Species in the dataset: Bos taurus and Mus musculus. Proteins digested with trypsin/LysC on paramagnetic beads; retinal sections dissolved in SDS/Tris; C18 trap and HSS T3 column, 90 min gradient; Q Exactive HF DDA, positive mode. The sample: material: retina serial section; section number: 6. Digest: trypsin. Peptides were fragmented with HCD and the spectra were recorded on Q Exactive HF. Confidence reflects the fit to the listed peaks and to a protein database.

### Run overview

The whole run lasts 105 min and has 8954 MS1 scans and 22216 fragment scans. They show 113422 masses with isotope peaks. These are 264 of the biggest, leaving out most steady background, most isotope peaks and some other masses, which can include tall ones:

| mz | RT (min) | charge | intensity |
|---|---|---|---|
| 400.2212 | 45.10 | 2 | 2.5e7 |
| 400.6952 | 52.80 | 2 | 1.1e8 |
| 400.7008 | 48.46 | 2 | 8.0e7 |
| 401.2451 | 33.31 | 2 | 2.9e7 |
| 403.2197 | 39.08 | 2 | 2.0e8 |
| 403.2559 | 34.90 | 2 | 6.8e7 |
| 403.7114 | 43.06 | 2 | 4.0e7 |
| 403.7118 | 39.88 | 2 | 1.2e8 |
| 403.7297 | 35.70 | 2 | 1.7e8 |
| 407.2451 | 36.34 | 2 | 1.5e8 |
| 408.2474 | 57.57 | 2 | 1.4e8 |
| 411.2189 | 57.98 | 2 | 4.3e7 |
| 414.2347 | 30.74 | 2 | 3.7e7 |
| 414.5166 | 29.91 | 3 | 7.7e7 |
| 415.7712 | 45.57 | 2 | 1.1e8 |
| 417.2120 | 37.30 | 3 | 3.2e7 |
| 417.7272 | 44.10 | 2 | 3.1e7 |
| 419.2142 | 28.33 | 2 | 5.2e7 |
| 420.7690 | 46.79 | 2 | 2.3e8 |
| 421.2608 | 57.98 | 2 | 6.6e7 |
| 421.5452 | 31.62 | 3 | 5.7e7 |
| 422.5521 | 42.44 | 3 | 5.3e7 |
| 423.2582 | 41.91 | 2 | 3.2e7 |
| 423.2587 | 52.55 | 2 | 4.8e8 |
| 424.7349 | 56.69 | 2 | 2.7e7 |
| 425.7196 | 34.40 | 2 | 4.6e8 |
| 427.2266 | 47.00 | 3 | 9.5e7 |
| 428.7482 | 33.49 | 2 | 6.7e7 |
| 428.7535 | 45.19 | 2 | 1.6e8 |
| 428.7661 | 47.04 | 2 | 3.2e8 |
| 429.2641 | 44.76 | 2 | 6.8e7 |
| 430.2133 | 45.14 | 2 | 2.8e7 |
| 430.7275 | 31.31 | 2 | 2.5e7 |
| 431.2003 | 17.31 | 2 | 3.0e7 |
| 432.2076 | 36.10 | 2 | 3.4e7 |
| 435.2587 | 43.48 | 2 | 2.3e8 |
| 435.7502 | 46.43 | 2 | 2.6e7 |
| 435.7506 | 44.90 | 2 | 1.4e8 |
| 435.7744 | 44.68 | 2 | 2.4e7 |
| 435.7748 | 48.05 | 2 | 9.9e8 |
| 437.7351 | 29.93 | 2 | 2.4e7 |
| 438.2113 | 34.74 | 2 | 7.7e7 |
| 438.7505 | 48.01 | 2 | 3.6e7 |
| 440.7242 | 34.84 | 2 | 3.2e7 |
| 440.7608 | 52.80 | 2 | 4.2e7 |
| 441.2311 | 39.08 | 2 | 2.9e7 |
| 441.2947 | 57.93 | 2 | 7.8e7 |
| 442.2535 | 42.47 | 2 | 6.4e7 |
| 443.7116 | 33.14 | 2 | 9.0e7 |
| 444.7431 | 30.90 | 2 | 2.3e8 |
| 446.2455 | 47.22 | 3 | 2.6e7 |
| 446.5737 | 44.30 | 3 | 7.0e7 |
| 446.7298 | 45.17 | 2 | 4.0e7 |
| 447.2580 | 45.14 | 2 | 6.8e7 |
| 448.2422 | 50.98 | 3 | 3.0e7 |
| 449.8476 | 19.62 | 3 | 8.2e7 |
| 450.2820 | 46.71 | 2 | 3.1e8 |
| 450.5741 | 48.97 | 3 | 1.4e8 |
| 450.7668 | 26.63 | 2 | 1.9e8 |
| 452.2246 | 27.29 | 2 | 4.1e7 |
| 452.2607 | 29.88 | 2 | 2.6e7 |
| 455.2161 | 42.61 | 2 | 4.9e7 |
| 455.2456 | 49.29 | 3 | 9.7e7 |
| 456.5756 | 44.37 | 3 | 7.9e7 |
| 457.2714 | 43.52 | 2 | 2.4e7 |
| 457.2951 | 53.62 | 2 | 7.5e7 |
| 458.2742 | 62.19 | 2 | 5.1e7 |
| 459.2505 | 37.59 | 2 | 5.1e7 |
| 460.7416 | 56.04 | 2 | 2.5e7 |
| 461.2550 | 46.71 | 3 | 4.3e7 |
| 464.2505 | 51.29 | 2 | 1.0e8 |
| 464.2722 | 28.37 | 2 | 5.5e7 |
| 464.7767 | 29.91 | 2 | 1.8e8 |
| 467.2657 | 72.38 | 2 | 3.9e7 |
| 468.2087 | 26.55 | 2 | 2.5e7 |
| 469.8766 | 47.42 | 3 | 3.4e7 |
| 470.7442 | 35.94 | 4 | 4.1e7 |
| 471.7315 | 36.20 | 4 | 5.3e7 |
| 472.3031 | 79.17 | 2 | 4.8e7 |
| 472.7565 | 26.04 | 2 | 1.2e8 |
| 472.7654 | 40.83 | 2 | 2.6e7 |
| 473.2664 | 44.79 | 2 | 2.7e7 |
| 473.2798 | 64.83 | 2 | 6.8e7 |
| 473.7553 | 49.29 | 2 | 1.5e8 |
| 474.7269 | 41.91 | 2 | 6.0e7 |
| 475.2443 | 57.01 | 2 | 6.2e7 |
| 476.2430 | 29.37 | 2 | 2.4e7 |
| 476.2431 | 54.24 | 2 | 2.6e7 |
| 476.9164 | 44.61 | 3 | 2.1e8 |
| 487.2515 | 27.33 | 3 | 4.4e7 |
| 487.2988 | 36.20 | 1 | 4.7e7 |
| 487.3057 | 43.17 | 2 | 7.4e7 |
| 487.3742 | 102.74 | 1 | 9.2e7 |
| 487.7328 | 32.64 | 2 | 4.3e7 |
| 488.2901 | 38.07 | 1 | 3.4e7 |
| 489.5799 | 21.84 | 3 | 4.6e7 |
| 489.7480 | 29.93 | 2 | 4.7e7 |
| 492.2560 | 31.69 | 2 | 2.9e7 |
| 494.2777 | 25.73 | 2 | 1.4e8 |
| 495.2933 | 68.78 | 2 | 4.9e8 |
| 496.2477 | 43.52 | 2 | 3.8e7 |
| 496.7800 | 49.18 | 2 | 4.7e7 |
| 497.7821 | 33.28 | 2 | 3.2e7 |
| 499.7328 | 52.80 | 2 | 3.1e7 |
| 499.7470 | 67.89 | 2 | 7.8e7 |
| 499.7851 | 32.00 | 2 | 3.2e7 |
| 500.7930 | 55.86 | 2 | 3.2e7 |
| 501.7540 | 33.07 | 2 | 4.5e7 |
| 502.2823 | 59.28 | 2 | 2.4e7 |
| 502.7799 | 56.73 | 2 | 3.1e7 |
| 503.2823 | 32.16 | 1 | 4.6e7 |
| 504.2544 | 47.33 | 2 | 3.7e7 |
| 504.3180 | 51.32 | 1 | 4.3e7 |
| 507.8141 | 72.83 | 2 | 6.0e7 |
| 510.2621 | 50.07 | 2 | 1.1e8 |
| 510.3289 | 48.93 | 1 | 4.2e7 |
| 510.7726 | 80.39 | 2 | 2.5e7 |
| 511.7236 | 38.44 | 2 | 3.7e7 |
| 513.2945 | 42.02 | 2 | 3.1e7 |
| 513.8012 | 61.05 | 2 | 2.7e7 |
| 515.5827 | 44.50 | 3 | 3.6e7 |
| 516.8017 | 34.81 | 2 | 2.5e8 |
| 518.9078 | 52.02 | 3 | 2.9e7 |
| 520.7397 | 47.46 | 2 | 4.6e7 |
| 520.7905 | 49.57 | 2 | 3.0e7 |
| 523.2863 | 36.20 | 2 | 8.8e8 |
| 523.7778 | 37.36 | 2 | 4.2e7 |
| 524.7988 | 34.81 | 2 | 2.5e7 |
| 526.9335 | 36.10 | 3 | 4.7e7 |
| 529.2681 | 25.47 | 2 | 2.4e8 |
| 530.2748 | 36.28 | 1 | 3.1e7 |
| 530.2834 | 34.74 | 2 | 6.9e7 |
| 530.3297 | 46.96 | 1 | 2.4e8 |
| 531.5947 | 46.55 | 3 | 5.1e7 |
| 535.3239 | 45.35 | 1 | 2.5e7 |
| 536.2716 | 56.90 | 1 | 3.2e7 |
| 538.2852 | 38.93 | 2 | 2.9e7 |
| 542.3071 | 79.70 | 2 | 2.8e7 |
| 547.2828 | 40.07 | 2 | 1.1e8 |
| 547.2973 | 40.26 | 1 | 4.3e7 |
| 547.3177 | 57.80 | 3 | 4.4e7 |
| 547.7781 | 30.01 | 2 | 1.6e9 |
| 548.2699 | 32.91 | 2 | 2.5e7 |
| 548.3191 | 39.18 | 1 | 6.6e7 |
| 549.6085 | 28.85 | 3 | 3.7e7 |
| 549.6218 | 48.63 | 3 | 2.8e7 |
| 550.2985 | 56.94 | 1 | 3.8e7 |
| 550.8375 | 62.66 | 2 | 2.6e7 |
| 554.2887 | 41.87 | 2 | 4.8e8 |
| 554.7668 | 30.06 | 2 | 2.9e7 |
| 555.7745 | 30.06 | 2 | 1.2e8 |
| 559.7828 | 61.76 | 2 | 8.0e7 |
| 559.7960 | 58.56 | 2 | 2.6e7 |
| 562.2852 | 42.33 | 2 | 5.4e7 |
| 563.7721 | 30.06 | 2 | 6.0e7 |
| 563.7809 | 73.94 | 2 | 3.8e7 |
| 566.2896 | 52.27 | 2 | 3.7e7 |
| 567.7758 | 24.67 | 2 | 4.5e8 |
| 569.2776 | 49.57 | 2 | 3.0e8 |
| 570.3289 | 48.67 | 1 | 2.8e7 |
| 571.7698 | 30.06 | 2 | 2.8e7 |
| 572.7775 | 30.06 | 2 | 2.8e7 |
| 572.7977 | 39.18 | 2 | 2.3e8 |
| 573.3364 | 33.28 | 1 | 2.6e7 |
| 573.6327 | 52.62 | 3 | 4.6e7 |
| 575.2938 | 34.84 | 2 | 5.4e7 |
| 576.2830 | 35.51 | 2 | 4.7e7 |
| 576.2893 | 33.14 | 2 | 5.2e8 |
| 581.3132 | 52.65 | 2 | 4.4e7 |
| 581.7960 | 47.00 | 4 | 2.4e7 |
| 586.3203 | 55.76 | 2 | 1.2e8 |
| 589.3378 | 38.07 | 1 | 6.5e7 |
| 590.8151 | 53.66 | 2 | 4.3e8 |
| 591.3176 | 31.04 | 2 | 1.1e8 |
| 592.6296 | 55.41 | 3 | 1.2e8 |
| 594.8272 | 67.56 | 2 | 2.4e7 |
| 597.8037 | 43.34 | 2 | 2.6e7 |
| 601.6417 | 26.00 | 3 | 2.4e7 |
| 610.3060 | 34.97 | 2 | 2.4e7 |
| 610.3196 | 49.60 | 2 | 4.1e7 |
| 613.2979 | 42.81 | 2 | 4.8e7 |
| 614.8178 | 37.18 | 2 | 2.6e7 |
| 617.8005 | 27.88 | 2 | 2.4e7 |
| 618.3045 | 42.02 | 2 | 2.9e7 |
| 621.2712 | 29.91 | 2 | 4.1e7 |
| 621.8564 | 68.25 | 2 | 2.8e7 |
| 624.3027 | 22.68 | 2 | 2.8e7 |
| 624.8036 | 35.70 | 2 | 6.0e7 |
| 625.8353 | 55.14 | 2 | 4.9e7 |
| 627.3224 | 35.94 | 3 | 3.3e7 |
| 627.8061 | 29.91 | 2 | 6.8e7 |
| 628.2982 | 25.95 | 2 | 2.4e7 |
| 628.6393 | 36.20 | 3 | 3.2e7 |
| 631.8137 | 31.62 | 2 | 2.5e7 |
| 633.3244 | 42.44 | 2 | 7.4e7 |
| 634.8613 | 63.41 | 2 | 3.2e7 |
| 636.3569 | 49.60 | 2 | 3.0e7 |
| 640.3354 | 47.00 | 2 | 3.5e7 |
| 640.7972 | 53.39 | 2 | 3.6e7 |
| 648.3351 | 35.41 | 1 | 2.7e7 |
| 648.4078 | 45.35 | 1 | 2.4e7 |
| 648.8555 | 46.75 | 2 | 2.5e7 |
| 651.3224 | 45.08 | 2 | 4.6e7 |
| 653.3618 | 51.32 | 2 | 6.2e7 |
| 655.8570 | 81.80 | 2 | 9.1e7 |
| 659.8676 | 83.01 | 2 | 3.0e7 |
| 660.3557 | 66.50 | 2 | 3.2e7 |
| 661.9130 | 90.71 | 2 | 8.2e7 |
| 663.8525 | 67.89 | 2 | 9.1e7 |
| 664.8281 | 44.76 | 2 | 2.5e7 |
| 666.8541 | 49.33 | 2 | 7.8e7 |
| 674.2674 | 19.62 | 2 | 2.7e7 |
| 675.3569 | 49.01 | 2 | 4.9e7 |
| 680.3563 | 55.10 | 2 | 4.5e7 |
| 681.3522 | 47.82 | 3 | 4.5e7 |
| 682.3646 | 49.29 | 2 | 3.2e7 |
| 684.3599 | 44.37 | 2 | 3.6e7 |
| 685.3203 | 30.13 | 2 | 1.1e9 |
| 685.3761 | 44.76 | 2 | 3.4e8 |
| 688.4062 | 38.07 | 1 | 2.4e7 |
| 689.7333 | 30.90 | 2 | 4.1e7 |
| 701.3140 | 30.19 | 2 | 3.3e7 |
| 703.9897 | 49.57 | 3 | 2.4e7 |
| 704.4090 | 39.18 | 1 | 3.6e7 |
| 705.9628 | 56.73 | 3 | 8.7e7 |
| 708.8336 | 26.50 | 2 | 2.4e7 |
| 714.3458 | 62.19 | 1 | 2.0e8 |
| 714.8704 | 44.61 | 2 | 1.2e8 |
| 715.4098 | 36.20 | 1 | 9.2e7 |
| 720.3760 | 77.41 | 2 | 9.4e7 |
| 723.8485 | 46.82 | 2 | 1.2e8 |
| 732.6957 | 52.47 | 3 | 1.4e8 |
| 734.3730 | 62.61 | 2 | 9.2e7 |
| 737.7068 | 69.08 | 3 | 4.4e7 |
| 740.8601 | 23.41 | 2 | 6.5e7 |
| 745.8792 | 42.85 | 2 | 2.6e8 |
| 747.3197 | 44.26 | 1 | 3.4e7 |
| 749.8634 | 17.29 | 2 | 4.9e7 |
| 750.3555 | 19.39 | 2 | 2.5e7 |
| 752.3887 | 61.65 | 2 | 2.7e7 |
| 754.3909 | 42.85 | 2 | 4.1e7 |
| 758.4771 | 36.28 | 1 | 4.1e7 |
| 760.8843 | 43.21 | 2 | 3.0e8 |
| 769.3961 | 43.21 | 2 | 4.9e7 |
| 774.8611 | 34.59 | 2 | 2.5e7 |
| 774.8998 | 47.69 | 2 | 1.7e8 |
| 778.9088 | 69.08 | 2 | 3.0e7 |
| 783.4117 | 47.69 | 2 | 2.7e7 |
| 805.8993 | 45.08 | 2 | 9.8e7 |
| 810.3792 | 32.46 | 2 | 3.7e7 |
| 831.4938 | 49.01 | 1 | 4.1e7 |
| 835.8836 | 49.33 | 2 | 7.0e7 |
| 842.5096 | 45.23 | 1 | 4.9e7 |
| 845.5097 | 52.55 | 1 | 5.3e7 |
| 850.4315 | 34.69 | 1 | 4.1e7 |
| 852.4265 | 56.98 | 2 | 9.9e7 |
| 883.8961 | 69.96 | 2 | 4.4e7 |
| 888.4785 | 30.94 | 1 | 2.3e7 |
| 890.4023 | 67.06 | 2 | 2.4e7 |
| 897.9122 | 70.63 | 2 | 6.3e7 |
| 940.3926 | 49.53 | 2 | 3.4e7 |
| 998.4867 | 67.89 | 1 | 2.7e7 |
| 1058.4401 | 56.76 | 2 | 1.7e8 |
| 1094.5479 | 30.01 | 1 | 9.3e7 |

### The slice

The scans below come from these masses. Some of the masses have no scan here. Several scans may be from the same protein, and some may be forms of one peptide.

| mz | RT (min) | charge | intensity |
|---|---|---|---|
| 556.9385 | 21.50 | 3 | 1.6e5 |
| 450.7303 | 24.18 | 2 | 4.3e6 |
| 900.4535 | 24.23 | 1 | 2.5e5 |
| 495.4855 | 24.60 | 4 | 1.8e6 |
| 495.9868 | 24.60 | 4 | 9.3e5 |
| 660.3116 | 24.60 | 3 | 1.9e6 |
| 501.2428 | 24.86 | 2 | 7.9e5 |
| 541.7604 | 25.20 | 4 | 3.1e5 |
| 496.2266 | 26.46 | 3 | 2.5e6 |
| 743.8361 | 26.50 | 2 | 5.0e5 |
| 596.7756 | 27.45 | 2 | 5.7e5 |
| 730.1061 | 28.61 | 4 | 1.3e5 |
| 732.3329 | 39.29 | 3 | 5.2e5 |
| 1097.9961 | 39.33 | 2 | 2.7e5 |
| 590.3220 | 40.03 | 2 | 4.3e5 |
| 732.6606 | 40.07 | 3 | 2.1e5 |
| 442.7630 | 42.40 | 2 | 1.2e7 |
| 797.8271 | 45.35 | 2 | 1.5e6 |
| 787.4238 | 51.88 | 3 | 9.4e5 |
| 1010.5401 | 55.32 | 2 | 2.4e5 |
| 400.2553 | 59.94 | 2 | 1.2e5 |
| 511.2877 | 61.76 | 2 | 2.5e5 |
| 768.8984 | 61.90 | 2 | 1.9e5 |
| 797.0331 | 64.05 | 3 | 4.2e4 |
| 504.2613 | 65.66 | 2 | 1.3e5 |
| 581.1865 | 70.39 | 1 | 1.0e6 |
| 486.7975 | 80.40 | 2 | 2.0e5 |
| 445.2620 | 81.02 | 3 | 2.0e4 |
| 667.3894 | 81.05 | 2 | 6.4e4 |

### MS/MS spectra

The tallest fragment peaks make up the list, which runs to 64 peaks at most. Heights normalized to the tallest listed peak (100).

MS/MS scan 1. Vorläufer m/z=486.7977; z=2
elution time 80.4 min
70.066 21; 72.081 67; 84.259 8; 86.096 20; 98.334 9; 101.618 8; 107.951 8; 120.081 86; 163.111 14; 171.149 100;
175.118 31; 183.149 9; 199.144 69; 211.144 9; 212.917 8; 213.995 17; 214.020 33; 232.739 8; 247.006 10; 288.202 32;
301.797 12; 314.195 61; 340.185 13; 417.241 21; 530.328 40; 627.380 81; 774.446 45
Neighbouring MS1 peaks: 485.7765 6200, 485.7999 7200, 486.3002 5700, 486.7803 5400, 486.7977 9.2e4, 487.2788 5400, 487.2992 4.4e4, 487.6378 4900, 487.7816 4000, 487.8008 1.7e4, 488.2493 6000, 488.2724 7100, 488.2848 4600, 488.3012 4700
Peptide candidates:
#1 VVFPLELR - 0.99
Peaks accounted for: 175.118 is y1, 288.202 is y2, 417.241 is y3, 530.328 is y4, 627.380 is y5, 314.195 is y5²⁺, 774.446 is y6, 199.144 is b2, 171.149 is a2, 183.149 is internal-PL-CO, 211.144 is internal-PL, 340.185 is internal-PLE, 70.066 is imm. P, 72.081 is imm. V, 86.096 is imm. L/I, 120.081 is imm. F

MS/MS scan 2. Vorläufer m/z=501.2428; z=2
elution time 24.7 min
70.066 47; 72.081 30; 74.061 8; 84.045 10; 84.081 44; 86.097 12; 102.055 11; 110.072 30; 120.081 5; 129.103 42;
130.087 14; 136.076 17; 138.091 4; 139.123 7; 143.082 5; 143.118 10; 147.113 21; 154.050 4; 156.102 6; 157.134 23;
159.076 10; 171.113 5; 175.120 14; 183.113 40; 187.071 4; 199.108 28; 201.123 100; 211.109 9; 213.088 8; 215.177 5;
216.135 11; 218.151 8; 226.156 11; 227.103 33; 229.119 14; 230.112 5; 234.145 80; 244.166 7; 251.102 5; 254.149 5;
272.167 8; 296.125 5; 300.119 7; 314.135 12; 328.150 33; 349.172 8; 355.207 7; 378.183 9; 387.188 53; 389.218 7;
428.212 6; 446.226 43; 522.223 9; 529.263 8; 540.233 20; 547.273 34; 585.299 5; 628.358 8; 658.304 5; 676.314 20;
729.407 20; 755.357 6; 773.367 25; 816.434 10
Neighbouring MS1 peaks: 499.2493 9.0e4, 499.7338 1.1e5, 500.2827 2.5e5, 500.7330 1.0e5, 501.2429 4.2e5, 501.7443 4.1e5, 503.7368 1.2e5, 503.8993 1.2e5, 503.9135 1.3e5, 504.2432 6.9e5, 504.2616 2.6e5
Peptide candidates:
#1 EVPETPDSK - 0.99
Peaks accounted for: 147.113 is y1, 234.145 is y2, 349.172 is y3, 446.226 is y4, 547.273 is y5, 676.314 is y6, 773.367 is y7, 387.188 is y7²⁺, 229.119 is b2, 129.103 is y1-H2O, 130.087 is y1-NH3, 216.135 is y2-H2O, 428.212 is y4-H2O, 529.263 is y5-H2O, 658.304 is y6-H2O, 755.357 is y7-H2O, 378.183 is y7-H2O²⁺, 211.109 is b2-H2O, 102.055 is a1, 201.123 is a2, 171.113 is internal-TP-CO, 199.108 is internal-TP, 213.088 is internal-PD, 227.103 is internal-PE, 296.125 is internal-TPD-H2O, 300.119 is internal-PDS, 314.135 is internal-TPD, 328.150 is internal-PET, 540.233 is internal-PETPD, 70.066 is imm. P, 72.081 is imm. V, 74.061 is imm. T, 84.045 is imm. E-H2O, 84.081 is imm. K-NH3

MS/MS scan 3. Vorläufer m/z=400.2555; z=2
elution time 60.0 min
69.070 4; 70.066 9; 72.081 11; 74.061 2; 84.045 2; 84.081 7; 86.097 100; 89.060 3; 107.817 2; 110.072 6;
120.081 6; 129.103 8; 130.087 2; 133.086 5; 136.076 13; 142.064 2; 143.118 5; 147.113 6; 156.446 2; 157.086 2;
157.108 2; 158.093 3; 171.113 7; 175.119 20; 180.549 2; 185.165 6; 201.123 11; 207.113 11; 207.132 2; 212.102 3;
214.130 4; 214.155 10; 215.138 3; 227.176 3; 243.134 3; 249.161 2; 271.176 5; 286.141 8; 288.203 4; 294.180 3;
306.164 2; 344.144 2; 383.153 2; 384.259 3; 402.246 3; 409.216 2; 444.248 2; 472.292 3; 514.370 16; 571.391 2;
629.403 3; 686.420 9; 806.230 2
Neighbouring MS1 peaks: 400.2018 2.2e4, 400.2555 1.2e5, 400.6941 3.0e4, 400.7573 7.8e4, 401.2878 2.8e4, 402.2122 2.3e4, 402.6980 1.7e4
Peptide candidates:
#1 IGDILLR - 0.98
Peaks accounted for: 175.119 is y1, 288.203 is y2, 514.370 is y4, 629.403 is y5, 686.420 is y6, 171.113 is b2, 286.141 is b3, 157.108 is y1-H2O, 158.093 is y1-NH3, 271.176 is y2-NH3, 384.259 is y3-NH3, 143.118 is a2, 227.176 is internal-IL, 86.097 is imm. L/I

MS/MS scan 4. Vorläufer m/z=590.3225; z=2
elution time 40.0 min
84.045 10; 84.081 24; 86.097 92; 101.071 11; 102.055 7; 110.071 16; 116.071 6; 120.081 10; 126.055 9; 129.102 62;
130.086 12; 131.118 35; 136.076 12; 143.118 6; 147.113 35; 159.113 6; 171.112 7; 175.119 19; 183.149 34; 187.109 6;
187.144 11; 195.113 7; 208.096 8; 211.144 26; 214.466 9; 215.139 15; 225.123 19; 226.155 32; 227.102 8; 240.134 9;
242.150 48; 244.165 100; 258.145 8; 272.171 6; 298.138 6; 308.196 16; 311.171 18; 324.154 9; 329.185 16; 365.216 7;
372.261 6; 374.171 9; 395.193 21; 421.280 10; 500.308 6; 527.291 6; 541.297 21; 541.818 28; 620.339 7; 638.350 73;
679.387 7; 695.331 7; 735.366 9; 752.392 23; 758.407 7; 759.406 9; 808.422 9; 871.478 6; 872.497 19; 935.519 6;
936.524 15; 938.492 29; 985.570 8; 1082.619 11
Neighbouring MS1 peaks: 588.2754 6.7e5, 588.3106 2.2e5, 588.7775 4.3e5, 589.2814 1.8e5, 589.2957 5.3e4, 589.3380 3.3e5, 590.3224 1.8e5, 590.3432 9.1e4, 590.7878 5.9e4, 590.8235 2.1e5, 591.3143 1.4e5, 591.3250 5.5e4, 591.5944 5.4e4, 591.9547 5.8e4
Peptide candidates:
#1 LQSVNPPEAPK - 0.99
Peaks accounted for: 147.113 is y1, 244.165 is y2, 541.297 is y5, 638.350 is y6, 752.392 is y7, 938.492 is y9, 242.150 is b2, 329.185 is b3, 129.102 is y1-H2O, 130.086 is y1-NH3, 226.155 is y2-H2O, 620.339 is y6-H2O, 735.366 is y7-NH3, 225.123 is b2-NH3, 311.171 is b3-H2O, 159.113 is internal-SV-CO, 187.109 is internal-SV, 195.113 is internal-PP, 227.102 is internal-PE, 298.138 is internal-PEA, 324.154 is internal-PPE, 395.193 is internal-PPEA, 84.045 is imm. E-H2O, 84.081 is imm. K-NH3, 86.097 is imm. L/I, 101.071 is imm. Q, 102.055 is imm. E

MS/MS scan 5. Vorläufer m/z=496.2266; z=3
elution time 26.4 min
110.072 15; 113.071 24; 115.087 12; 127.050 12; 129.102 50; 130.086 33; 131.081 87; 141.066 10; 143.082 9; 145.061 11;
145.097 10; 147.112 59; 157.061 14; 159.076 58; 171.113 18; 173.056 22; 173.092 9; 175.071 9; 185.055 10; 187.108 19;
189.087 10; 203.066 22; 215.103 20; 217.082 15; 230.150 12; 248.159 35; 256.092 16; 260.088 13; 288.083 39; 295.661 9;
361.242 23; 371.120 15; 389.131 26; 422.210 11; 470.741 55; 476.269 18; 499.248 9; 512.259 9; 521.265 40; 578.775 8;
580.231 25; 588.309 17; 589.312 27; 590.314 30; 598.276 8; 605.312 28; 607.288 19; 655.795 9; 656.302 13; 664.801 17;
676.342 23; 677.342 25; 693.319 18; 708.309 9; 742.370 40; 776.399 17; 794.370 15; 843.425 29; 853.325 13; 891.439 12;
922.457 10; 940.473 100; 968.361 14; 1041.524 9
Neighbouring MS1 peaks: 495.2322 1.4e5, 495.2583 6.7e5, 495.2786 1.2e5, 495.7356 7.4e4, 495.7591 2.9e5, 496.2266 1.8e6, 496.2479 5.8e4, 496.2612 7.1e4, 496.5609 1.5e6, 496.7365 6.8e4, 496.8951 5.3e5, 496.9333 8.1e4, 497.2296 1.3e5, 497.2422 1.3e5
Peptide candidates:
#1 ASN(+0.98)GDTPTHEDLTK - 0.99
Peaks accounted for: 147.112 is y1, 248.159 is y2, 361.242 is y3, 476.269 is y4, 605.312 is y5, 742.370 is y6, 843.425 is y7, 422.210 is y7²⁺, 940.473 is y8, 470.741 is y8²⁺, 1041.524 is y9, 521.265 is y9²⁺, 578.775 is y10²⁺, 607.288 is y11²⁺, 664.801 is y12²⁺, 708.309 is y13²⁺, 159.076 is b2, 129.102 is y1-H2O, 130.086 is y1-NH3, 230.150 is y2-H2O, 922.457 is y8-H2O, 512.259 is y9-H2O²⁺, 598.276 is y11-H2O²⁺, 655.795 is y12-H2O²⁺, 141.066 is b2-H2O, 256.092 is b3-H2O, 131.081 is a2, 145.061 is internal-N(+0.98)G-CO, 173.056 is internal-N(+0.98)G, 175.071 is internal-SN(+0.98)-CO, 185.055 is internal-SN(+0.98)-H2O, 189.087 is internal-DT-CO, 203.066 is internal-SN(+0.98), 217.082 is internal-DT, 260.088 is internal-SN(+0.98)G, 288.083 is internal-N(+0.98)GD, 389.131 is internal-N(+0.98)GDT, 580.231 is internal-PTHED, 693.319 is internal-PTHEDL, 110.072 is imm. H, 656.302 is y12-H2O²⁺ 13C

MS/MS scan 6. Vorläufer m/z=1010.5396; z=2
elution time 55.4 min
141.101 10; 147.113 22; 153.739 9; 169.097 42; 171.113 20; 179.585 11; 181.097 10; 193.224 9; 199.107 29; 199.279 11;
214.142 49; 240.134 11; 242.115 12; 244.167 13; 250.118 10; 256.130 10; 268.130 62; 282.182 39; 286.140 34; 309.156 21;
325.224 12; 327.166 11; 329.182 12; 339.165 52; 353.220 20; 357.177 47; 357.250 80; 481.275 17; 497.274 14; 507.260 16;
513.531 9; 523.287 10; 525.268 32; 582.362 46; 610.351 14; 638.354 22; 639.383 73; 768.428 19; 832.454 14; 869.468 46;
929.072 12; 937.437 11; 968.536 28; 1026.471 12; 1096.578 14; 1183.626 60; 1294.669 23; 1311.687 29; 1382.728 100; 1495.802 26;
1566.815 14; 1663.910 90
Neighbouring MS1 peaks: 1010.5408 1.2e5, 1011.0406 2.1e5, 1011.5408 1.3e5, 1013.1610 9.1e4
Peptide candidates:
#1 PTSAPAIAQSQVTEGPGAPIK - 0.99
Peaks accounted for: 147.113 is y1, 357.250 is y3, 582.362 is y6, 639.383 is y7, 768.428 is y8, 869.468 is y9, 968.536 is y10, 1183.626 is y12, 1311.687 is y13, 1382.728 is y14, 1495.802 is y15, 1663.910 is y17, 832.454 is y17²⁺, 199.107 is b2, 286.140 is b3, 357.177 is b4, 525.268 is b6, 638.354 is b7, 1294.669 is y13-NH3, 181.097 is b2-H2O, 268.130 is b3-H2O, 339.165 is b4-H2O, 507.260 is b6-H2O, 171.113 is a2, 329.182 is a4, 497.274 is a6, 610.351 is a7, 141.101 is internal-AP-CO, 169.097 is internal-AP, 240.134 is internal-APA, 256.130 is internal-SAP, 282.182 is internal-PAI, 327.166 is internal-SAPA, 353.220 is internal-APAI, 481.275 is internal-PAIAQ

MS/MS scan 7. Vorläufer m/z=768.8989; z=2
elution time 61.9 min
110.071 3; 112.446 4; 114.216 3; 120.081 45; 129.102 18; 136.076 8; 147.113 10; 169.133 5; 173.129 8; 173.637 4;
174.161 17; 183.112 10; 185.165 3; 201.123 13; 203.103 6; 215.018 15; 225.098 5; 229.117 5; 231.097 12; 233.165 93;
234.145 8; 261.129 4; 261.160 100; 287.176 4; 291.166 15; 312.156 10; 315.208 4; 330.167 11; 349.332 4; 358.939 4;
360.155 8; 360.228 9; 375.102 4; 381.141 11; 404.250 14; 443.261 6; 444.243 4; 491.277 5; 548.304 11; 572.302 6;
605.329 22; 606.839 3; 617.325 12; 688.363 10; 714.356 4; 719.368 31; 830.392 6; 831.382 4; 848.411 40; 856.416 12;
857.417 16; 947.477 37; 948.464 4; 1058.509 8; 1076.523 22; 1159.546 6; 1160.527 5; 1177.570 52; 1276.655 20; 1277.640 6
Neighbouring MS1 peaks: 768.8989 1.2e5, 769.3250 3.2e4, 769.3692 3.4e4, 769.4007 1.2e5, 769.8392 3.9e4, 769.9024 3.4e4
Peptide candidates:
#1 FLVTEVENGGSLGSK - 0.99
Peaks accounted for: 147.113 is y1, 234.145 is y2, 291.166 is y3, 404.250 is y4, 548.304 is y6, 605.329 is y7, 719.368 is y8, 848.411 is y9, 947.477 is y10, 1076.523 is y11, 1177.570 is y12, 261.160 is b2, 360.228 is b3, 129.102 is y1-H2O, 830.392 is y9-H2O, 831.382 is y9-NH3, 1058.509 is y11-H2O, 443.261 is b4-H2O, 572.302 is b5-H2O, 233.165 is a2, 173.129 is internal-VT-CO, 183.112 is internal-VT-H2O, 201.123 is internal-VT, 203.103 is internal-TE-CO, 229.117 is internal-EV, 231.097 is internal-TE, 312.156 is internal-VTE-H2O, 330.167 is internal-VTE, 120.081 is imm. F

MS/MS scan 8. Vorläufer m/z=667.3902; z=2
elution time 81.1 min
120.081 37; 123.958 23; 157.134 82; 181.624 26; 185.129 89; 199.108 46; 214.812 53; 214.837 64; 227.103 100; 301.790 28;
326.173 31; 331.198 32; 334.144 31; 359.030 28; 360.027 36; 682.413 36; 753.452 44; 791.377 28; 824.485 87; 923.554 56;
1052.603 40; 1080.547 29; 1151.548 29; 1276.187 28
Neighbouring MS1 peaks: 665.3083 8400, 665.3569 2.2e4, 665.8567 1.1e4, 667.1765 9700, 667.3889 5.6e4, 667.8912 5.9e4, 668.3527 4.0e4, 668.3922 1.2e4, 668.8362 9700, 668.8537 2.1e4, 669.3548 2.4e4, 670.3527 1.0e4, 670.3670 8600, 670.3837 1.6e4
Peptide candidates:
#1 ALPEVAAALAIER(+10.01) - 0.99
Peaks accounted for: 682.413 is y6, 753.452 is y7, 824.485 is y8, 923.554 is y9, 1052.603 is y10, 185.129 is b2, 157.134 is a2, 199.108 is internal-PE-CO, 227.103 is internal-PE, 326.173 is internal-PEV

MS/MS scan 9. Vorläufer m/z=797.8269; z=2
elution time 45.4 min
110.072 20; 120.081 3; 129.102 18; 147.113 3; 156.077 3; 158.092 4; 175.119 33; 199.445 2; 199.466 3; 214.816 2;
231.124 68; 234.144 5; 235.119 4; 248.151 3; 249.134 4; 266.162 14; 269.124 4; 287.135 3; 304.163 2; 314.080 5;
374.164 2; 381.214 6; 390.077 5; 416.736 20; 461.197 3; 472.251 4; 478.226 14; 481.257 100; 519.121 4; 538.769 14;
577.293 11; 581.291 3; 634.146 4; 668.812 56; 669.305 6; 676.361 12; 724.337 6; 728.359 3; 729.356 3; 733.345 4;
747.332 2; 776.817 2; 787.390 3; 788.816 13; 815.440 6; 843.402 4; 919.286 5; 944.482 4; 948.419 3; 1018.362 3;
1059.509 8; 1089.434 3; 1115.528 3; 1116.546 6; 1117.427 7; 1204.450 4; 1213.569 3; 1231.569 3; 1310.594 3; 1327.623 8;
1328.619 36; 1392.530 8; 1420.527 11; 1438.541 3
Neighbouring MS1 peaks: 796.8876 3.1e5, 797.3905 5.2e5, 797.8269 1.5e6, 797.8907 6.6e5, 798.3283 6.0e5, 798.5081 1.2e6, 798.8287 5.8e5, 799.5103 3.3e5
Peptide candidates:
#1 C(+39.99)DMEDERVVSSER - 0.75
Peaks accounted for: 175.119 is y1, 304.163 is y2, 478.226 is y4, 577.293 is y5, 676.361 is y6, 416.736 is y7²⁺, 481.257 is y8²⁺, 538.769 is y9²⁺, 668.812 is y11²⁺, 390.077 is b3, 519.121 is b4, 634.146 is b5, 919.286 is b7, 1018.362 is b8, 1117.427 is b9, 1204.450 is b10, 1420.527 is b12, 158.092 is y1-NH3, 287.135 is y2-NH3, 374.164 is y3-NH3, 461.197 is y4-NH3, 815.440 is y7-NH3, 944.482 is y8-NH3, 472.251 is y8-H2O²⁺, 1059.509 is y9-NH3, 1089.434 is a9, 1392.530 is a12, 788.816 is precursor-H2O²⁺

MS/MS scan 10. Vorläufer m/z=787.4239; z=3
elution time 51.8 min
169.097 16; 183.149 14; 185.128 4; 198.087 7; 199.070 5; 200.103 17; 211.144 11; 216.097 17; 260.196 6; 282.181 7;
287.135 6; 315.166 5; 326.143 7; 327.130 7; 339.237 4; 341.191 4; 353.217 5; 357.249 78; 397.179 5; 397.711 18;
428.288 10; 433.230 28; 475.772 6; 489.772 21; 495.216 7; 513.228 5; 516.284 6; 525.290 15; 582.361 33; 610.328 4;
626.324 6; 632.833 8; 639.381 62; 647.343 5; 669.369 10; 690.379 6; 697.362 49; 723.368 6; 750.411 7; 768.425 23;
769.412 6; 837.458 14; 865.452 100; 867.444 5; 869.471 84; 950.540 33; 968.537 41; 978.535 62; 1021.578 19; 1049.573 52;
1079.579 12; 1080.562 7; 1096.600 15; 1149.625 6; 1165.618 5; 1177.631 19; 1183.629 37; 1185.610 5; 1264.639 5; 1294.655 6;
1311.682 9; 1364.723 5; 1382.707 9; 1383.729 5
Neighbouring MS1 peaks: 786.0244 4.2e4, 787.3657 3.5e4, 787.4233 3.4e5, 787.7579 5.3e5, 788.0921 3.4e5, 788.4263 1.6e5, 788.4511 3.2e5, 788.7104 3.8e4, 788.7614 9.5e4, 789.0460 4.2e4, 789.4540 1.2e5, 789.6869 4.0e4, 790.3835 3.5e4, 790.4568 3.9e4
Compared with scan 6, this peptide measures about 340.19 Da heavier. Recurring here: scan 6's y3, y6, y7, y8, y9, y10, y12 and y13. Shifted by that mass: that scan's b3 to 626.324 (b6 here), b4 to 697.362 (b7 here), b6 to 865.452 (b9 here), b7 to 978.535 (b10 here).
Peptide candidates:
#1 SPRPTSAPAIAQSQVTEGPGAPIK - 0.99
Peaks accounted for: 260.196 is y2, 357.249 is y3, 428.288 is y4, 582.361 is y6, 639.381 is y7, 768.425 is y8, 869.471 is y9, 968.537 is y10, 1096.600 is y11, 1183.629 is y12, 1311.682 is y13, 341.191 is b3, 626.324 is b6, 697.362 is b7, 397.711 is b8²⁺, 865.452 is b9, 433.230 is b9²⁺, 978.535 is b10, 489.772 is b10²⁺, 1049.573 is b11, 525.290 is b11²⁺, 1177.631 is b12, 632.833 is b13²⁺, 339.237 is y3-H2O, 750.411 is y8-H2O, 475.772 is y10-H2O²⁺, 1079.579 is y11-NH3, 1165.618 is y12-H2O, 1294.655 is y13-NH3, 647.343 is y13-H2O²⁺, 1364.723 is y14-H2O, 516.284 is b11-H2O²⁺, 669.369 is a7, 837.458 is a9, 950.540 is a10, 1021.578 is a11, 169.097 is internal-AP, 183.149 is internal-PI-CO, 185.128 is internal-AI, 198.087 is internal-QS-H2O, 200.103 is internal-AQ, 211.144 is internal-PI, 216.097 is internal-QS, 282.181 is internal-PAI, 287.135 is internal-AQS, 315.166 is internal-SQV, 353.217 is internal-APAI, 610.328 is internal-PRPTSA

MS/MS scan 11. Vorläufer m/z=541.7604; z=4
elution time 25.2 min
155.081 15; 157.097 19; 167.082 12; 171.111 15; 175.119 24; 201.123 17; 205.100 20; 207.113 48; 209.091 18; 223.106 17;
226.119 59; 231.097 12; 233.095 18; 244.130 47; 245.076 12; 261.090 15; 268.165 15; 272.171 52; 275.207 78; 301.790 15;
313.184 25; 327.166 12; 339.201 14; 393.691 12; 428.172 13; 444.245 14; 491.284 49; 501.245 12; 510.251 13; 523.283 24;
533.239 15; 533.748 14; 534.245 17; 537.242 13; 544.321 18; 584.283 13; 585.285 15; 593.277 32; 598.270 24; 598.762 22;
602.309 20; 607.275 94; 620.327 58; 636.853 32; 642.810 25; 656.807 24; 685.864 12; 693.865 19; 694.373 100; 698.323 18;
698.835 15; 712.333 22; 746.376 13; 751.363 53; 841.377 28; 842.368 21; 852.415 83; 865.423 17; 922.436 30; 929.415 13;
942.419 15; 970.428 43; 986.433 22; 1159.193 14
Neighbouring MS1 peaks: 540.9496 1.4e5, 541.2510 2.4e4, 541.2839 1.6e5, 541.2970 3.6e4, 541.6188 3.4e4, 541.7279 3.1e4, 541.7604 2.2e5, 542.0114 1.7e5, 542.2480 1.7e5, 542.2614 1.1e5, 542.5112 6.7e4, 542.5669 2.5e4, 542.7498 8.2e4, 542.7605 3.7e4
Peptide candidates:
#1 DKEEQRPSNEVTMETDKK - 0.90
Peaks accounted for: 275.207 is y2, 491.284 is y4, 620.327 is y5, 751.363 is y6, 852.415 is y7, 244.130 is b2, 393.691 is b6²⁺, 607.275 is b10²⁺, 656.807 is b11²⁺, 602.309 is y5-H2O, 226.119 is b2-H2O, 865.423 is b7-H2O, 533.748 is b9-H2O²⁺, 534.245 is b9-NH3²⁺, 598.270 is b10-H2O²⁺, 598.762 is b10-NH3²⁺, 698.323 is b12-H2O²⁺, 201.123 is internal-VT, 205.100 is internal-TM-CO, 231.097 is internal-ET, 233.095 is internal-TM, 261.090 is internal-ME

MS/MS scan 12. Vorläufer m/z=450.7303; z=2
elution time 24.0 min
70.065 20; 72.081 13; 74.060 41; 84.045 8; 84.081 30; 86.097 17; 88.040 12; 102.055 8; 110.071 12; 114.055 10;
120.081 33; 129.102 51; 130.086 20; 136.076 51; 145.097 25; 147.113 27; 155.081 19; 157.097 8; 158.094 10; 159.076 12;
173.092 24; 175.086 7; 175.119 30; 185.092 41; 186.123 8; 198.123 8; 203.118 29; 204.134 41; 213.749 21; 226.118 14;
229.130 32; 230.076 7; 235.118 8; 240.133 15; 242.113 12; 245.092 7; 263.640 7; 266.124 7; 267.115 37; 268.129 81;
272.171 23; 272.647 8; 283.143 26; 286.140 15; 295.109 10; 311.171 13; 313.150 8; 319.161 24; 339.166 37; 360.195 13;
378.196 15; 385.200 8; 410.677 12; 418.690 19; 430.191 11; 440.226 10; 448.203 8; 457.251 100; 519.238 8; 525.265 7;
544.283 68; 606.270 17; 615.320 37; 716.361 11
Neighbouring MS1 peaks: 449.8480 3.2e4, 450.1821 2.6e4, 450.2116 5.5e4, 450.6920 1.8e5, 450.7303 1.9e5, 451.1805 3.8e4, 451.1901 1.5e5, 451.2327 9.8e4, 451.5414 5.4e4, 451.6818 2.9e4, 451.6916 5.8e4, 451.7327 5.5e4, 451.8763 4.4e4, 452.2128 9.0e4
Peptide candidates:
#1 (+42.01)-AATASPGAGR - 0.99
Peaks accounted for: 175.119 is y1, 360.195 is y4, 457.251 is y5, 229.130 is y5²⁺, 544.283 is y6, 272.647 is y6²⁺, 615.320 is y7, 716.361 is y8, 114.055 is b1, 185.092 is b2, 286.140 is b3, 158.094 is y1-NH3, 440.226 is y5-NH3, 263.640 is y6-H2O²⁺, 385.200 is y9-H2O²⁺, 268.129 is b3-H2O, 339.166 is b4-H2O, 157.097 is a2, 226.118 is internal-PGA, 242.113 is internal-SPG, 313.150 is internal-ASPG, 70.065 is imm. P, 74.060 is imm. T

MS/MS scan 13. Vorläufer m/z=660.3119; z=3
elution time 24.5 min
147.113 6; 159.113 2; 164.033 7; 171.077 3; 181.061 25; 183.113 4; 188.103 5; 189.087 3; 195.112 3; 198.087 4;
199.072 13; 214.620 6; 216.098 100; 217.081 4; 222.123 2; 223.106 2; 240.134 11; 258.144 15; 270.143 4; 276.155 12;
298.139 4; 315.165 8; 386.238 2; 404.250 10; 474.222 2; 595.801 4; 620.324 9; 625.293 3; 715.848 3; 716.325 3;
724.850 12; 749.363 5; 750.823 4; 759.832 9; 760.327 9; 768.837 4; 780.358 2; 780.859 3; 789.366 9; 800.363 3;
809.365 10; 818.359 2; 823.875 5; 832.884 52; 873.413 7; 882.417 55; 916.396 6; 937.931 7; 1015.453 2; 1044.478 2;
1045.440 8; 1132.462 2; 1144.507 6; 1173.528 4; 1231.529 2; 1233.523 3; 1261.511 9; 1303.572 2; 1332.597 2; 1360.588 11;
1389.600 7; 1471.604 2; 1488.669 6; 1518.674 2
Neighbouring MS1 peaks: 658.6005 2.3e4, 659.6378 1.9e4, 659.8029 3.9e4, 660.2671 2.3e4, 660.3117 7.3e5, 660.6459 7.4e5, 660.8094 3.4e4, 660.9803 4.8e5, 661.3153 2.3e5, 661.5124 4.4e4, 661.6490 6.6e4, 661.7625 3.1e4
Peptide candidates:
#1 SQVSEEEGREVESEKEK - 0.99
Peaks accounted for: 147.113 is y1, 276.155 is y2, 404.250 is y3, 620.324 is y5, 749.363 is y6, 595.801 is y10²⁺, 724.850 is y12²⁺, 789.366 is y13²⁺, 832.884 is y14²⁺, 882.417 is y15²⁺, 216.098 is b2, 315.165 is b3, 258.144 is y2-H2O, 386.238 is y3-H2O, 715.848 is y12-H2O²⁺, 780.358 is y13-H2O²⁺, 780.859 is y13-NH3²⁺, 823.875 is y14-H2O²⁺, 873.413 is y15-H2O²⁺, 937.931 is y16-NH3²⁺, 198.087 is b2-H2O, 199.072 is b2-NH3, 298.139 is b3-NH3, 188.103 is a2, 189.087 is internal-SE-CO, 217.081 is internal-SE, 474.222 is internal-ESEK

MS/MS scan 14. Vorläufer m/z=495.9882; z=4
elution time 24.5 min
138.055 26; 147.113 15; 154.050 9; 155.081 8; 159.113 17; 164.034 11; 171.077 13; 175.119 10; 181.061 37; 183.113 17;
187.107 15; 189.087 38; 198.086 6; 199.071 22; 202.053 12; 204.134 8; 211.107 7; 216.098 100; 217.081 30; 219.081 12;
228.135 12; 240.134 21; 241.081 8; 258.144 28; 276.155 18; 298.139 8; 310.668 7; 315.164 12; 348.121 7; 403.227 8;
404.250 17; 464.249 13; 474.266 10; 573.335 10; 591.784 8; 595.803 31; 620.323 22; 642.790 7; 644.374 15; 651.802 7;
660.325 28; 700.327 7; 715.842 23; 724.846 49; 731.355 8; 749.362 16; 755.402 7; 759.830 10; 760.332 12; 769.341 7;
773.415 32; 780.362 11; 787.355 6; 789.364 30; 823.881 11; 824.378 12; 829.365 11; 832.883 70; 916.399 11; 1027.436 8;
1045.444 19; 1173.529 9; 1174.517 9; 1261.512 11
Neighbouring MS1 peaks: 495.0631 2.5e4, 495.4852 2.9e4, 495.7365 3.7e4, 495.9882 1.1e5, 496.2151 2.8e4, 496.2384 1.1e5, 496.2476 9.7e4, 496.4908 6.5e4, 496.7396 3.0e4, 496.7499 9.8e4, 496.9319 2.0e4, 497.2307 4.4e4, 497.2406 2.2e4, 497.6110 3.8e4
Peptide candidates:
#1 SQVSEEEGREVESEKEK with an M+2 precursor - 0.99
Peaks accounted for: 147.113 is y1, 276.155 is y2, 404.250 is y3, 620.323 is y5, 310.668 is y5²⁺, 749.362 is y6, 595.803 is y10²⁺, 660.325 is y11²⁺, 724.846 is y12²⁺, 789.364 is y13²⁺, 832.883 is y14²⁺, 216.098 is b2, 315.164 is b3, 258.144 is y2-H2O, 731.355 is y6-H2O, 715.842 is y12-H2O²⁺, 780.362 is y13-H2O²⁺, 823.881 is y14-H2O²⁺, 198.086 is b2-H2O, 199.071 is b2-NH3, 298.139 is b3-NH3, 159.113 is internal-VS-CO, 187.107 is internal-VS, 189.087 is internal-SE-CO, 217.081 is internal-SE, 228.135 is internal-QV, 824.378 is y14-H2O²⁺ 13C

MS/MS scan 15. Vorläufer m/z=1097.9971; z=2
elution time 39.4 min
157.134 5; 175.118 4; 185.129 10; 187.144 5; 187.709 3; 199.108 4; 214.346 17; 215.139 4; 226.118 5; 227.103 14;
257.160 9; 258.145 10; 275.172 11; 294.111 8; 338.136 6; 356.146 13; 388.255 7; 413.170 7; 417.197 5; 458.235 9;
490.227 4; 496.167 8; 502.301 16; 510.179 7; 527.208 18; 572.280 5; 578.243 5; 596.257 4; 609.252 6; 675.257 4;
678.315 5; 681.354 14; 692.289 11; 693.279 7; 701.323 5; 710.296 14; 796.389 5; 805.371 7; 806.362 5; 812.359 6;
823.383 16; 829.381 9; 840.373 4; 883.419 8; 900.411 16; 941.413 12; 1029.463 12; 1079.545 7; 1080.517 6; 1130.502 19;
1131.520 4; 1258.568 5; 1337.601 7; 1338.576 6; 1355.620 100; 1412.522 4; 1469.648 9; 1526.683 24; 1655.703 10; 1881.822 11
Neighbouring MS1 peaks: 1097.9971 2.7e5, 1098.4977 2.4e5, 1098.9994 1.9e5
Peptide candidates:
#1 ALEPEEGNPQTEAQENGPER - 0.99
Peaks accounted for: 175.118 is y1, 458.235 is y4, 572.280 is y5, 701.323 is y6, 829.381 is y7, 900.411 is y8, 1029.463 is y9, 1130.502 is y10, 1258.568 is y11, 1355.620 is y12, 678.315 is y12²⁺, 1469.648 is y13, 1526.683 is y14, 1881.822 is y17, 941.413 is y17²⁺, 185.129 is b2, 840.373 is b8, 812.359 is y7-NH3, 1337.601 is y12-H2O, 1338.576 is y12-NH3, 157.134 is a2, 199.108 is internal-EP-CO, 226.118 is internal-PQ, 227.103 is internal-EP, 338.136 is internal-EPE-H2O, 356.146 is internal-EPE, 527.208 is internal-PEEGN

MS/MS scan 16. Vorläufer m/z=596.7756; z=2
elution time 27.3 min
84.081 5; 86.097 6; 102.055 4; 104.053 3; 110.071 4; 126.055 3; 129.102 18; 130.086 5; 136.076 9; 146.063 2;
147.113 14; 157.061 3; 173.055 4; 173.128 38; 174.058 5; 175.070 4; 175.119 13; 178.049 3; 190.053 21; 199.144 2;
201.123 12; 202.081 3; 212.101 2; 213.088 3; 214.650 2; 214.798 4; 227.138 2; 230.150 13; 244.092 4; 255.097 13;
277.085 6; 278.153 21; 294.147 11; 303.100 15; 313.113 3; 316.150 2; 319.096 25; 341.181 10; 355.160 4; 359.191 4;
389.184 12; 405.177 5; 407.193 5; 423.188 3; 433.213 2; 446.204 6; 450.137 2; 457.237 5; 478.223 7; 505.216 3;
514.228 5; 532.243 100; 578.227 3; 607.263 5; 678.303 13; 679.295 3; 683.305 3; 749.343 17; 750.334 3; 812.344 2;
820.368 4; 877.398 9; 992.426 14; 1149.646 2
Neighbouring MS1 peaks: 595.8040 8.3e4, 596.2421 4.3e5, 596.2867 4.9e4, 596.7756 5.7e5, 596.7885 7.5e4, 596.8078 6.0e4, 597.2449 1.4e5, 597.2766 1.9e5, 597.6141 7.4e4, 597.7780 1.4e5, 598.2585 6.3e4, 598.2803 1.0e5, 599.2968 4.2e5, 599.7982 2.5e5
Peptide candidates:
#1 SLDGAAAESTDR - 0.99
Peaks accounted for: 175.119 is y1, 478.223 is y4, 607.263 is y5, 678.303 is y6, 749.343 is y7, 820.368 is y8, 877.398 is y9, 992.426 is y10, 201.123 is b2, 316.150 is b3, 355.160 is b4-H2O, 173.128 is a2, 244.092 is internal-DGA, 86.097 is imm. L/I, 102.055 is imm. E

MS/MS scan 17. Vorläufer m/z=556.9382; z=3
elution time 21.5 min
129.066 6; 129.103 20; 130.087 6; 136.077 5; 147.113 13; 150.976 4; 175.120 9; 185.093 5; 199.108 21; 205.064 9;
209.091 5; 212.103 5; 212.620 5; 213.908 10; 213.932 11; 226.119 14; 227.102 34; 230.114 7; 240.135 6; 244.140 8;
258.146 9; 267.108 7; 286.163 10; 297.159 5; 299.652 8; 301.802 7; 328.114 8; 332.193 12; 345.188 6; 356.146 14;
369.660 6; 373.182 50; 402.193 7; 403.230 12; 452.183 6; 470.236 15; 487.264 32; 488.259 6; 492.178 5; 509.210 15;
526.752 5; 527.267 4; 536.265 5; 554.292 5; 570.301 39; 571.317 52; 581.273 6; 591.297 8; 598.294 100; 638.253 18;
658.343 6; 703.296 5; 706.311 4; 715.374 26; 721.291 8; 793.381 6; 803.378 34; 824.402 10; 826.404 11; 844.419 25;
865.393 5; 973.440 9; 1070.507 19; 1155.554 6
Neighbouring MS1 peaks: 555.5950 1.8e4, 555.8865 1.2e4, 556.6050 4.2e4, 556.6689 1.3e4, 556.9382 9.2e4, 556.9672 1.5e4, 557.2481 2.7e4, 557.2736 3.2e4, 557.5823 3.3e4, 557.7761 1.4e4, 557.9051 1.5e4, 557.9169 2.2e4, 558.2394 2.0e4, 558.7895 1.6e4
Peptide candidates:
#1 RSEPQPEEGSPAAGQK with an M+1 precursor - 0.99
Peaks accounted for: 147.113 is y1, 332.193 is y3, 403.230 is y4, 571.317 is y6, 286.163 is y6²⁺, 658.343 is y7, 715.374 is y8, 844.419 is y9, 1070.507 is y11, 244.140 is b2, 373.182 is b3, 470.236 is b4, 598.294 is b5, 299.652 is b5²⁺, 824.402 is b7, 129.103 is y1-H2O, 130.087 is y1-NH3, 258.146 is y2-NH3, 554.292 is y6-NH3, 826.404 is y9-H2O, 526.752 is y11-H2O²⁺, 581.273 is b5-NH3, 345.188 is a3, 570.301 is a5, 129.066 is internal-AG, 185.093 is internal-SP, 199.108 is internal-EP-CO, 209.091 is internal-EP-H2O, 226.119 is internal-PQ, 227.102 is internal-EP, 240.135 is internal-PAA, 356.146 is internal-PEE

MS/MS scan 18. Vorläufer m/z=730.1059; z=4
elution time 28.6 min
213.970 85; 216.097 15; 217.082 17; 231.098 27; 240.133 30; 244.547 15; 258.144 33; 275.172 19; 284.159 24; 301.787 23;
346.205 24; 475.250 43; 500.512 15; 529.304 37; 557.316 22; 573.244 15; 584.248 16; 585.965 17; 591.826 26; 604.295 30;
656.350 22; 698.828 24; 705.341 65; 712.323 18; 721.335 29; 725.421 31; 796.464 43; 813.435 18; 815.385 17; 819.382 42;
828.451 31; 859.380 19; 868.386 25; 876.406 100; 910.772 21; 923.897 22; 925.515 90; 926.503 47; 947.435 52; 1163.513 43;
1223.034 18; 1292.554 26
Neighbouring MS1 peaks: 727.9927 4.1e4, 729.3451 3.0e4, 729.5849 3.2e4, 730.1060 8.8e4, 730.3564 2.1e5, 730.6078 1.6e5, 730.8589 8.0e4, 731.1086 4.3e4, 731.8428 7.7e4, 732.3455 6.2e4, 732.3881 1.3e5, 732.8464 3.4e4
Peptide candidates:
#1 TSLARPVAEKEEGEKESEAGNTEEAQK - 0.99
Peaks accounted for: 275.172 is y2, 346.205 is y3, 475.250 is y4, 604.295 is y5, 705.341 is y6, 819.382 is y7, 876.406 is y8, 947.435 is y9, 1163.513 is y11, 1292.554 is y12, 868.386 is y16²⁺, 529.304 is b5, 725.421 is b7, 796.464 is b8, 925.515 is b9, 591.826 is b11²⁺, 656.350 is b12²⁺, 813.435 is b15²⁺, 258.144 is y2-NH3, 859.380 is y8-NH3, 923.897 is y17-H2O²⁺, 284.159 is b3-H2O, 216.097 is internal-NT, 217.082 is internal-ES, 231.098 is internal-TE

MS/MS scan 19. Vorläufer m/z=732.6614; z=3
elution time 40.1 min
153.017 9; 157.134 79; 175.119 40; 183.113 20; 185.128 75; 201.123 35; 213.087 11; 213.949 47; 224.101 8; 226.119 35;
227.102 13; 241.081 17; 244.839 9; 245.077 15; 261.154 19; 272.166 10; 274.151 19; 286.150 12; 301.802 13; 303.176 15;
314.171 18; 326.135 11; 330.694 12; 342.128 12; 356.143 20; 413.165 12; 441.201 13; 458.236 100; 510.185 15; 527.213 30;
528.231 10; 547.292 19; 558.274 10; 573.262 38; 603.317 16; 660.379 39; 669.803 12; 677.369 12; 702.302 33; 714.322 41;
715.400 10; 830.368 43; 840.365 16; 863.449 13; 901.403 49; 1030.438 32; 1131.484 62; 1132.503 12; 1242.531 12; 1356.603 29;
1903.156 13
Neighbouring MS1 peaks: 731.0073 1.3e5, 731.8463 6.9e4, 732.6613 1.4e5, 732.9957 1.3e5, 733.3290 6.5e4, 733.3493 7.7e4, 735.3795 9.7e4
Against scan 15, this peptide measures about 0.98 Da heavier. Recurring here: that scan's b2, b8, y1 and y4. Moved by the same mass: scan 15's y5 to 573.262, y6 to 702.302, y7 to 830.368, y8 to 901.403, y9 to 1030.438.
Peptide candidates:
#1 ALEPEEGNPQTEAQEN(+0.98)GPER - 0.99
Peaks accounted for: 175.119 is y1, 458.236 is y4, 573.262 is y5, 702.302 is y6, 830.368 is y7, 901.403 is y8, 1030.438 is y9, 1131.484 is y10, 1356.603 is y12, 185.128 is b2, 314.171 is b3, 840.365 is b8, 286.150 is y2-H2O, 441.201 is y4-NH3, 1242.531 is y11-NH3, 669.803 is y12-H2O²⁺, 157.134 is a2, 226.119 is internal-PQ, 227.102 is internal-EP, 245.077 is internal-EN(+0.98), 356.143 is internal-EPE, 413.165 is internal-PEEG, 527.213 is internal-PEEGN

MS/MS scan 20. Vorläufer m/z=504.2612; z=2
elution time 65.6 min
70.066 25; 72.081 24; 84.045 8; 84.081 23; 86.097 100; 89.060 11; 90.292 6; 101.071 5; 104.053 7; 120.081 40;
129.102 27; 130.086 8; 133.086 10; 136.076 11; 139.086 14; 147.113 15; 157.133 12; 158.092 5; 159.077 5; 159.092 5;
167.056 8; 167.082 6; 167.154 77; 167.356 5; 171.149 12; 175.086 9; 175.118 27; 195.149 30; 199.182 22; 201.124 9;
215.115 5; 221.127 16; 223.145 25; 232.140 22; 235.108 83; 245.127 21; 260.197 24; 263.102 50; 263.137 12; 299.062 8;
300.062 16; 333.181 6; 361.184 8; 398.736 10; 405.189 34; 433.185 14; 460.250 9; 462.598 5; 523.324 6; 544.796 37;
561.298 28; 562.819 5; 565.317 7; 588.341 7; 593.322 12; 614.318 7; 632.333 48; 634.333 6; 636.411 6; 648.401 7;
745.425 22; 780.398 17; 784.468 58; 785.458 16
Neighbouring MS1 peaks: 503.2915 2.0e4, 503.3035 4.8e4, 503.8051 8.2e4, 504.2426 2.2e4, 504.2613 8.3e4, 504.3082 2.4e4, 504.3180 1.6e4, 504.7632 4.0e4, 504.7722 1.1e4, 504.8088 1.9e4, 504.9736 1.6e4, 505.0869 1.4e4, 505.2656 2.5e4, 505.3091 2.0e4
Peptide candidates:
#1 DFLATVEGR - 0.99
Peaks accounted for: 175.118 is y1, 232.140 is y2, 361.184 is y3, 460.250 is y4, 561.298 is y5, 632.333 is y6, 745.425 is y7, 263.102 is b2, 158.092 is y1-NH3, 215.115 is y2-NH3, 235.108 is a2, 72.081 is imm. V, 84.045 is imm. E-H2O, 86.097 is imm. L/I, 120.081 is imm. F

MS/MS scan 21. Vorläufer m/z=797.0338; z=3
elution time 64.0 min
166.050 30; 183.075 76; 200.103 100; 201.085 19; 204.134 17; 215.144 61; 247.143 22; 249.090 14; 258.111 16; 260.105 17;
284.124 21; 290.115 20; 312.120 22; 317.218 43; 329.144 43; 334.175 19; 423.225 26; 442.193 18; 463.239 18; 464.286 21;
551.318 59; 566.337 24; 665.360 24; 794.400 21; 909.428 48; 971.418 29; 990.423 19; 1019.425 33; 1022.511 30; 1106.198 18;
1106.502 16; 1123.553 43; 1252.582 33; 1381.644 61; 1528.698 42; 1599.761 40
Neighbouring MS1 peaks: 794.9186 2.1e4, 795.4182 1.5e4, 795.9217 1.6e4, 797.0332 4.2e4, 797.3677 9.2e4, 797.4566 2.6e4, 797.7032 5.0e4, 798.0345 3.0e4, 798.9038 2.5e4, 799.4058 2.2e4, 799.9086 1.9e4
Peptide candidates:
#1 AQEATTGMAFEETIDENKFEK - 0.99
Peaks accounted for: 423.225 is y3, 551.318 is y4, 665.360 is y5, 794.400 is y6, 909.428 is y7, 1022.511 is y8, 1123.553 is y9, 1381.644 is y11, 1528.698 is y12, 1599.761 is y13, 200.103 is b2, 329.144 is b3, 183.075 is b2-NH3, 312.120 is b3-NH3, 990.423 is b10-H2O, 201.085 is internal-EA, 260.105 is internal-GMA, 290.115 is internal-TGM

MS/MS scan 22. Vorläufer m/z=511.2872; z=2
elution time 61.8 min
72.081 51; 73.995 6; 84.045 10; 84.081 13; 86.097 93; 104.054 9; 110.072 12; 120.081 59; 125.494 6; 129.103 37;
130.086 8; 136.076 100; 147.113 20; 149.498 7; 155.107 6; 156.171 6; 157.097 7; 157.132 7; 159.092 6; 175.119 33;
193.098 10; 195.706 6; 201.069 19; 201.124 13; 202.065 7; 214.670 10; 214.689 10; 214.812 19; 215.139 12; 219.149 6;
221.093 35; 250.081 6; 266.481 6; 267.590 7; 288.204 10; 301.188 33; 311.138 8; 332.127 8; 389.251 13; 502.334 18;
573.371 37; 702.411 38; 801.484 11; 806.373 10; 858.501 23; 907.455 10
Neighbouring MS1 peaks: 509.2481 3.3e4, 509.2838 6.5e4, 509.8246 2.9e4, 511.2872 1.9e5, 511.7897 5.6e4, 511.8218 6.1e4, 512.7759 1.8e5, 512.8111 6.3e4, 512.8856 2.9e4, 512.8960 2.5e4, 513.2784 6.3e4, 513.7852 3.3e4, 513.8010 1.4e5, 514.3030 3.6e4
Peptide candidates:
#1 YGVEALTLR - 0.99
Peaks accounted for: 175.119 is y1, 288.204 is y2, 389.251 is y3, 502.334 is y4, 573.371 is y5, 702.411 is y6, 801.484 is y7, 858.501 is y8, 221.093 is b2, 193.098 is a2, 129.103 is internal-GV-CO, 157.097 is internal-GV, 215.139 is internal-LT, 72.081 is imm. V, 84.045 is imm. E-H2O, 86.097 is imm. L/I, 136.076 is imm. Y

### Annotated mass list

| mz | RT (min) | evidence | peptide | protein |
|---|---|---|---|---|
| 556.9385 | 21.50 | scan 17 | RSEPQPEEGSPAAGQK with an M+1 precursor | Dnmt3a |
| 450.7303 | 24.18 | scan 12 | (+42.01)-AATASPGAGR | Slc25a11 |
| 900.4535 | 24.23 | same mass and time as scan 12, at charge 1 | (+42.01)-AATASPGAGR | Slc25a11 |
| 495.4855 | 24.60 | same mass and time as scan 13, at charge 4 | SQVSEEEGREVESEKEK | Epb41 |
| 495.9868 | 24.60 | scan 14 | SQVSEEEGREVESEKEK with an M+2 precursor | Epb41 |
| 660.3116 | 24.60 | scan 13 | SQVSEEEGREVESEKEK | Epb41 |
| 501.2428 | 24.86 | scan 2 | EVPETPDSK | Htatsf1 |
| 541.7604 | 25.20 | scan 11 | DKEEQRPSNEVTMETDKK | Fam114a2 |
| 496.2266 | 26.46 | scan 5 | ASN(+0.98)GDTPTHEDLTK | Epb41 |
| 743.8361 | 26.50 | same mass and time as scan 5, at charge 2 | ASN(+0.98)GDTPTHEDLTK | Epb41 |
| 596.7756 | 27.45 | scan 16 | SLDGAAAESTDR | a variant or close relative of Epb41 |
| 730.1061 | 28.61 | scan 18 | TSLARPVAEKEEGEKESEAGNTEEAQK | Fam114a2 |
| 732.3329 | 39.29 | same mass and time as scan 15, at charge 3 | ALEPEEGNPQTEAQENGPER | Htatsf1 |
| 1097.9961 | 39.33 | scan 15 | ALEPEEGNPQTEAQENGPER | Htatsf1 |
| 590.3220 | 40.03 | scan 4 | LQSVNPPEAPK | Gpkow |
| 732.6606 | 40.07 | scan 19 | ALEPEEGNPQTEAQEN(+0.98)GPER | Htatsf1 |
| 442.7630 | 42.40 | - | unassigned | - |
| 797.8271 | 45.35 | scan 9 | C(+39.99)DMEDERVVSSER (uncertain) | Rab3a, if the peptide is right |
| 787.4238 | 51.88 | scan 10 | SPRPTSAPAIAQSQVTEGPGAPIK | Epb41 |
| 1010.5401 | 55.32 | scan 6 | PTSAPAIAQSQVTEGPGAPIK | Epb41 |
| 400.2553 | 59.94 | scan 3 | IGDILLR | Farp2 |
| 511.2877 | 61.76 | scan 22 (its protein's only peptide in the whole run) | YGVEALTLR | Gpaa1 (rests on one peptide) |
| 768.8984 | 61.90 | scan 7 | FLVTEVENGGSLGSK | Pkm |
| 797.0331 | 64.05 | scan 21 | AQEATTGMAFEETIDENKFEK | Htatsf1 |
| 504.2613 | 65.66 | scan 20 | DFLATVEGR | Gpkow |
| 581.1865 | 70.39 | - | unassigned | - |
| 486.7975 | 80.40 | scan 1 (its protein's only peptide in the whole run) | VVFPLELR | Usp12 (or a close relative) (rests on one peptide) |
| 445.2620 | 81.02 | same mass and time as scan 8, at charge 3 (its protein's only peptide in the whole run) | ALPEVAAALAIER(+10.01) | Gucy2f (rests on one peptide) |
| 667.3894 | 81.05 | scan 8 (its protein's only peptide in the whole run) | ALPEVAAALAIER(+10.01) | Gucy2f (rests on one peptide) |

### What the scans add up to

- Scans 2, 15, 19 and 21: 3 peptides of 17S U2 SnRNP complex component HTATSF1 (Htatsf1, Q8BGC0). These scans cover residues 105-113, 414-434 and 481-500 of its 757 residues.
- Scans 4 and 20: 2 peptides of G-patch domain and KOW motifs-containing protein (Gpkow, Q56A08). These scans cover residues 45-53 and 55-65 of its 488 residues.
- Scans 5, 6, 10, 13, 14 and 16: 5 peptides of Protein 4.1 (Epb41, P48193) or of its close relatives.
- Scans 11 and 18: 2 peptides of Protein FAM114A2 (Fam114a2, Q8VE88). These scans cover residues 213-230 and 338-364 of its 497 residues.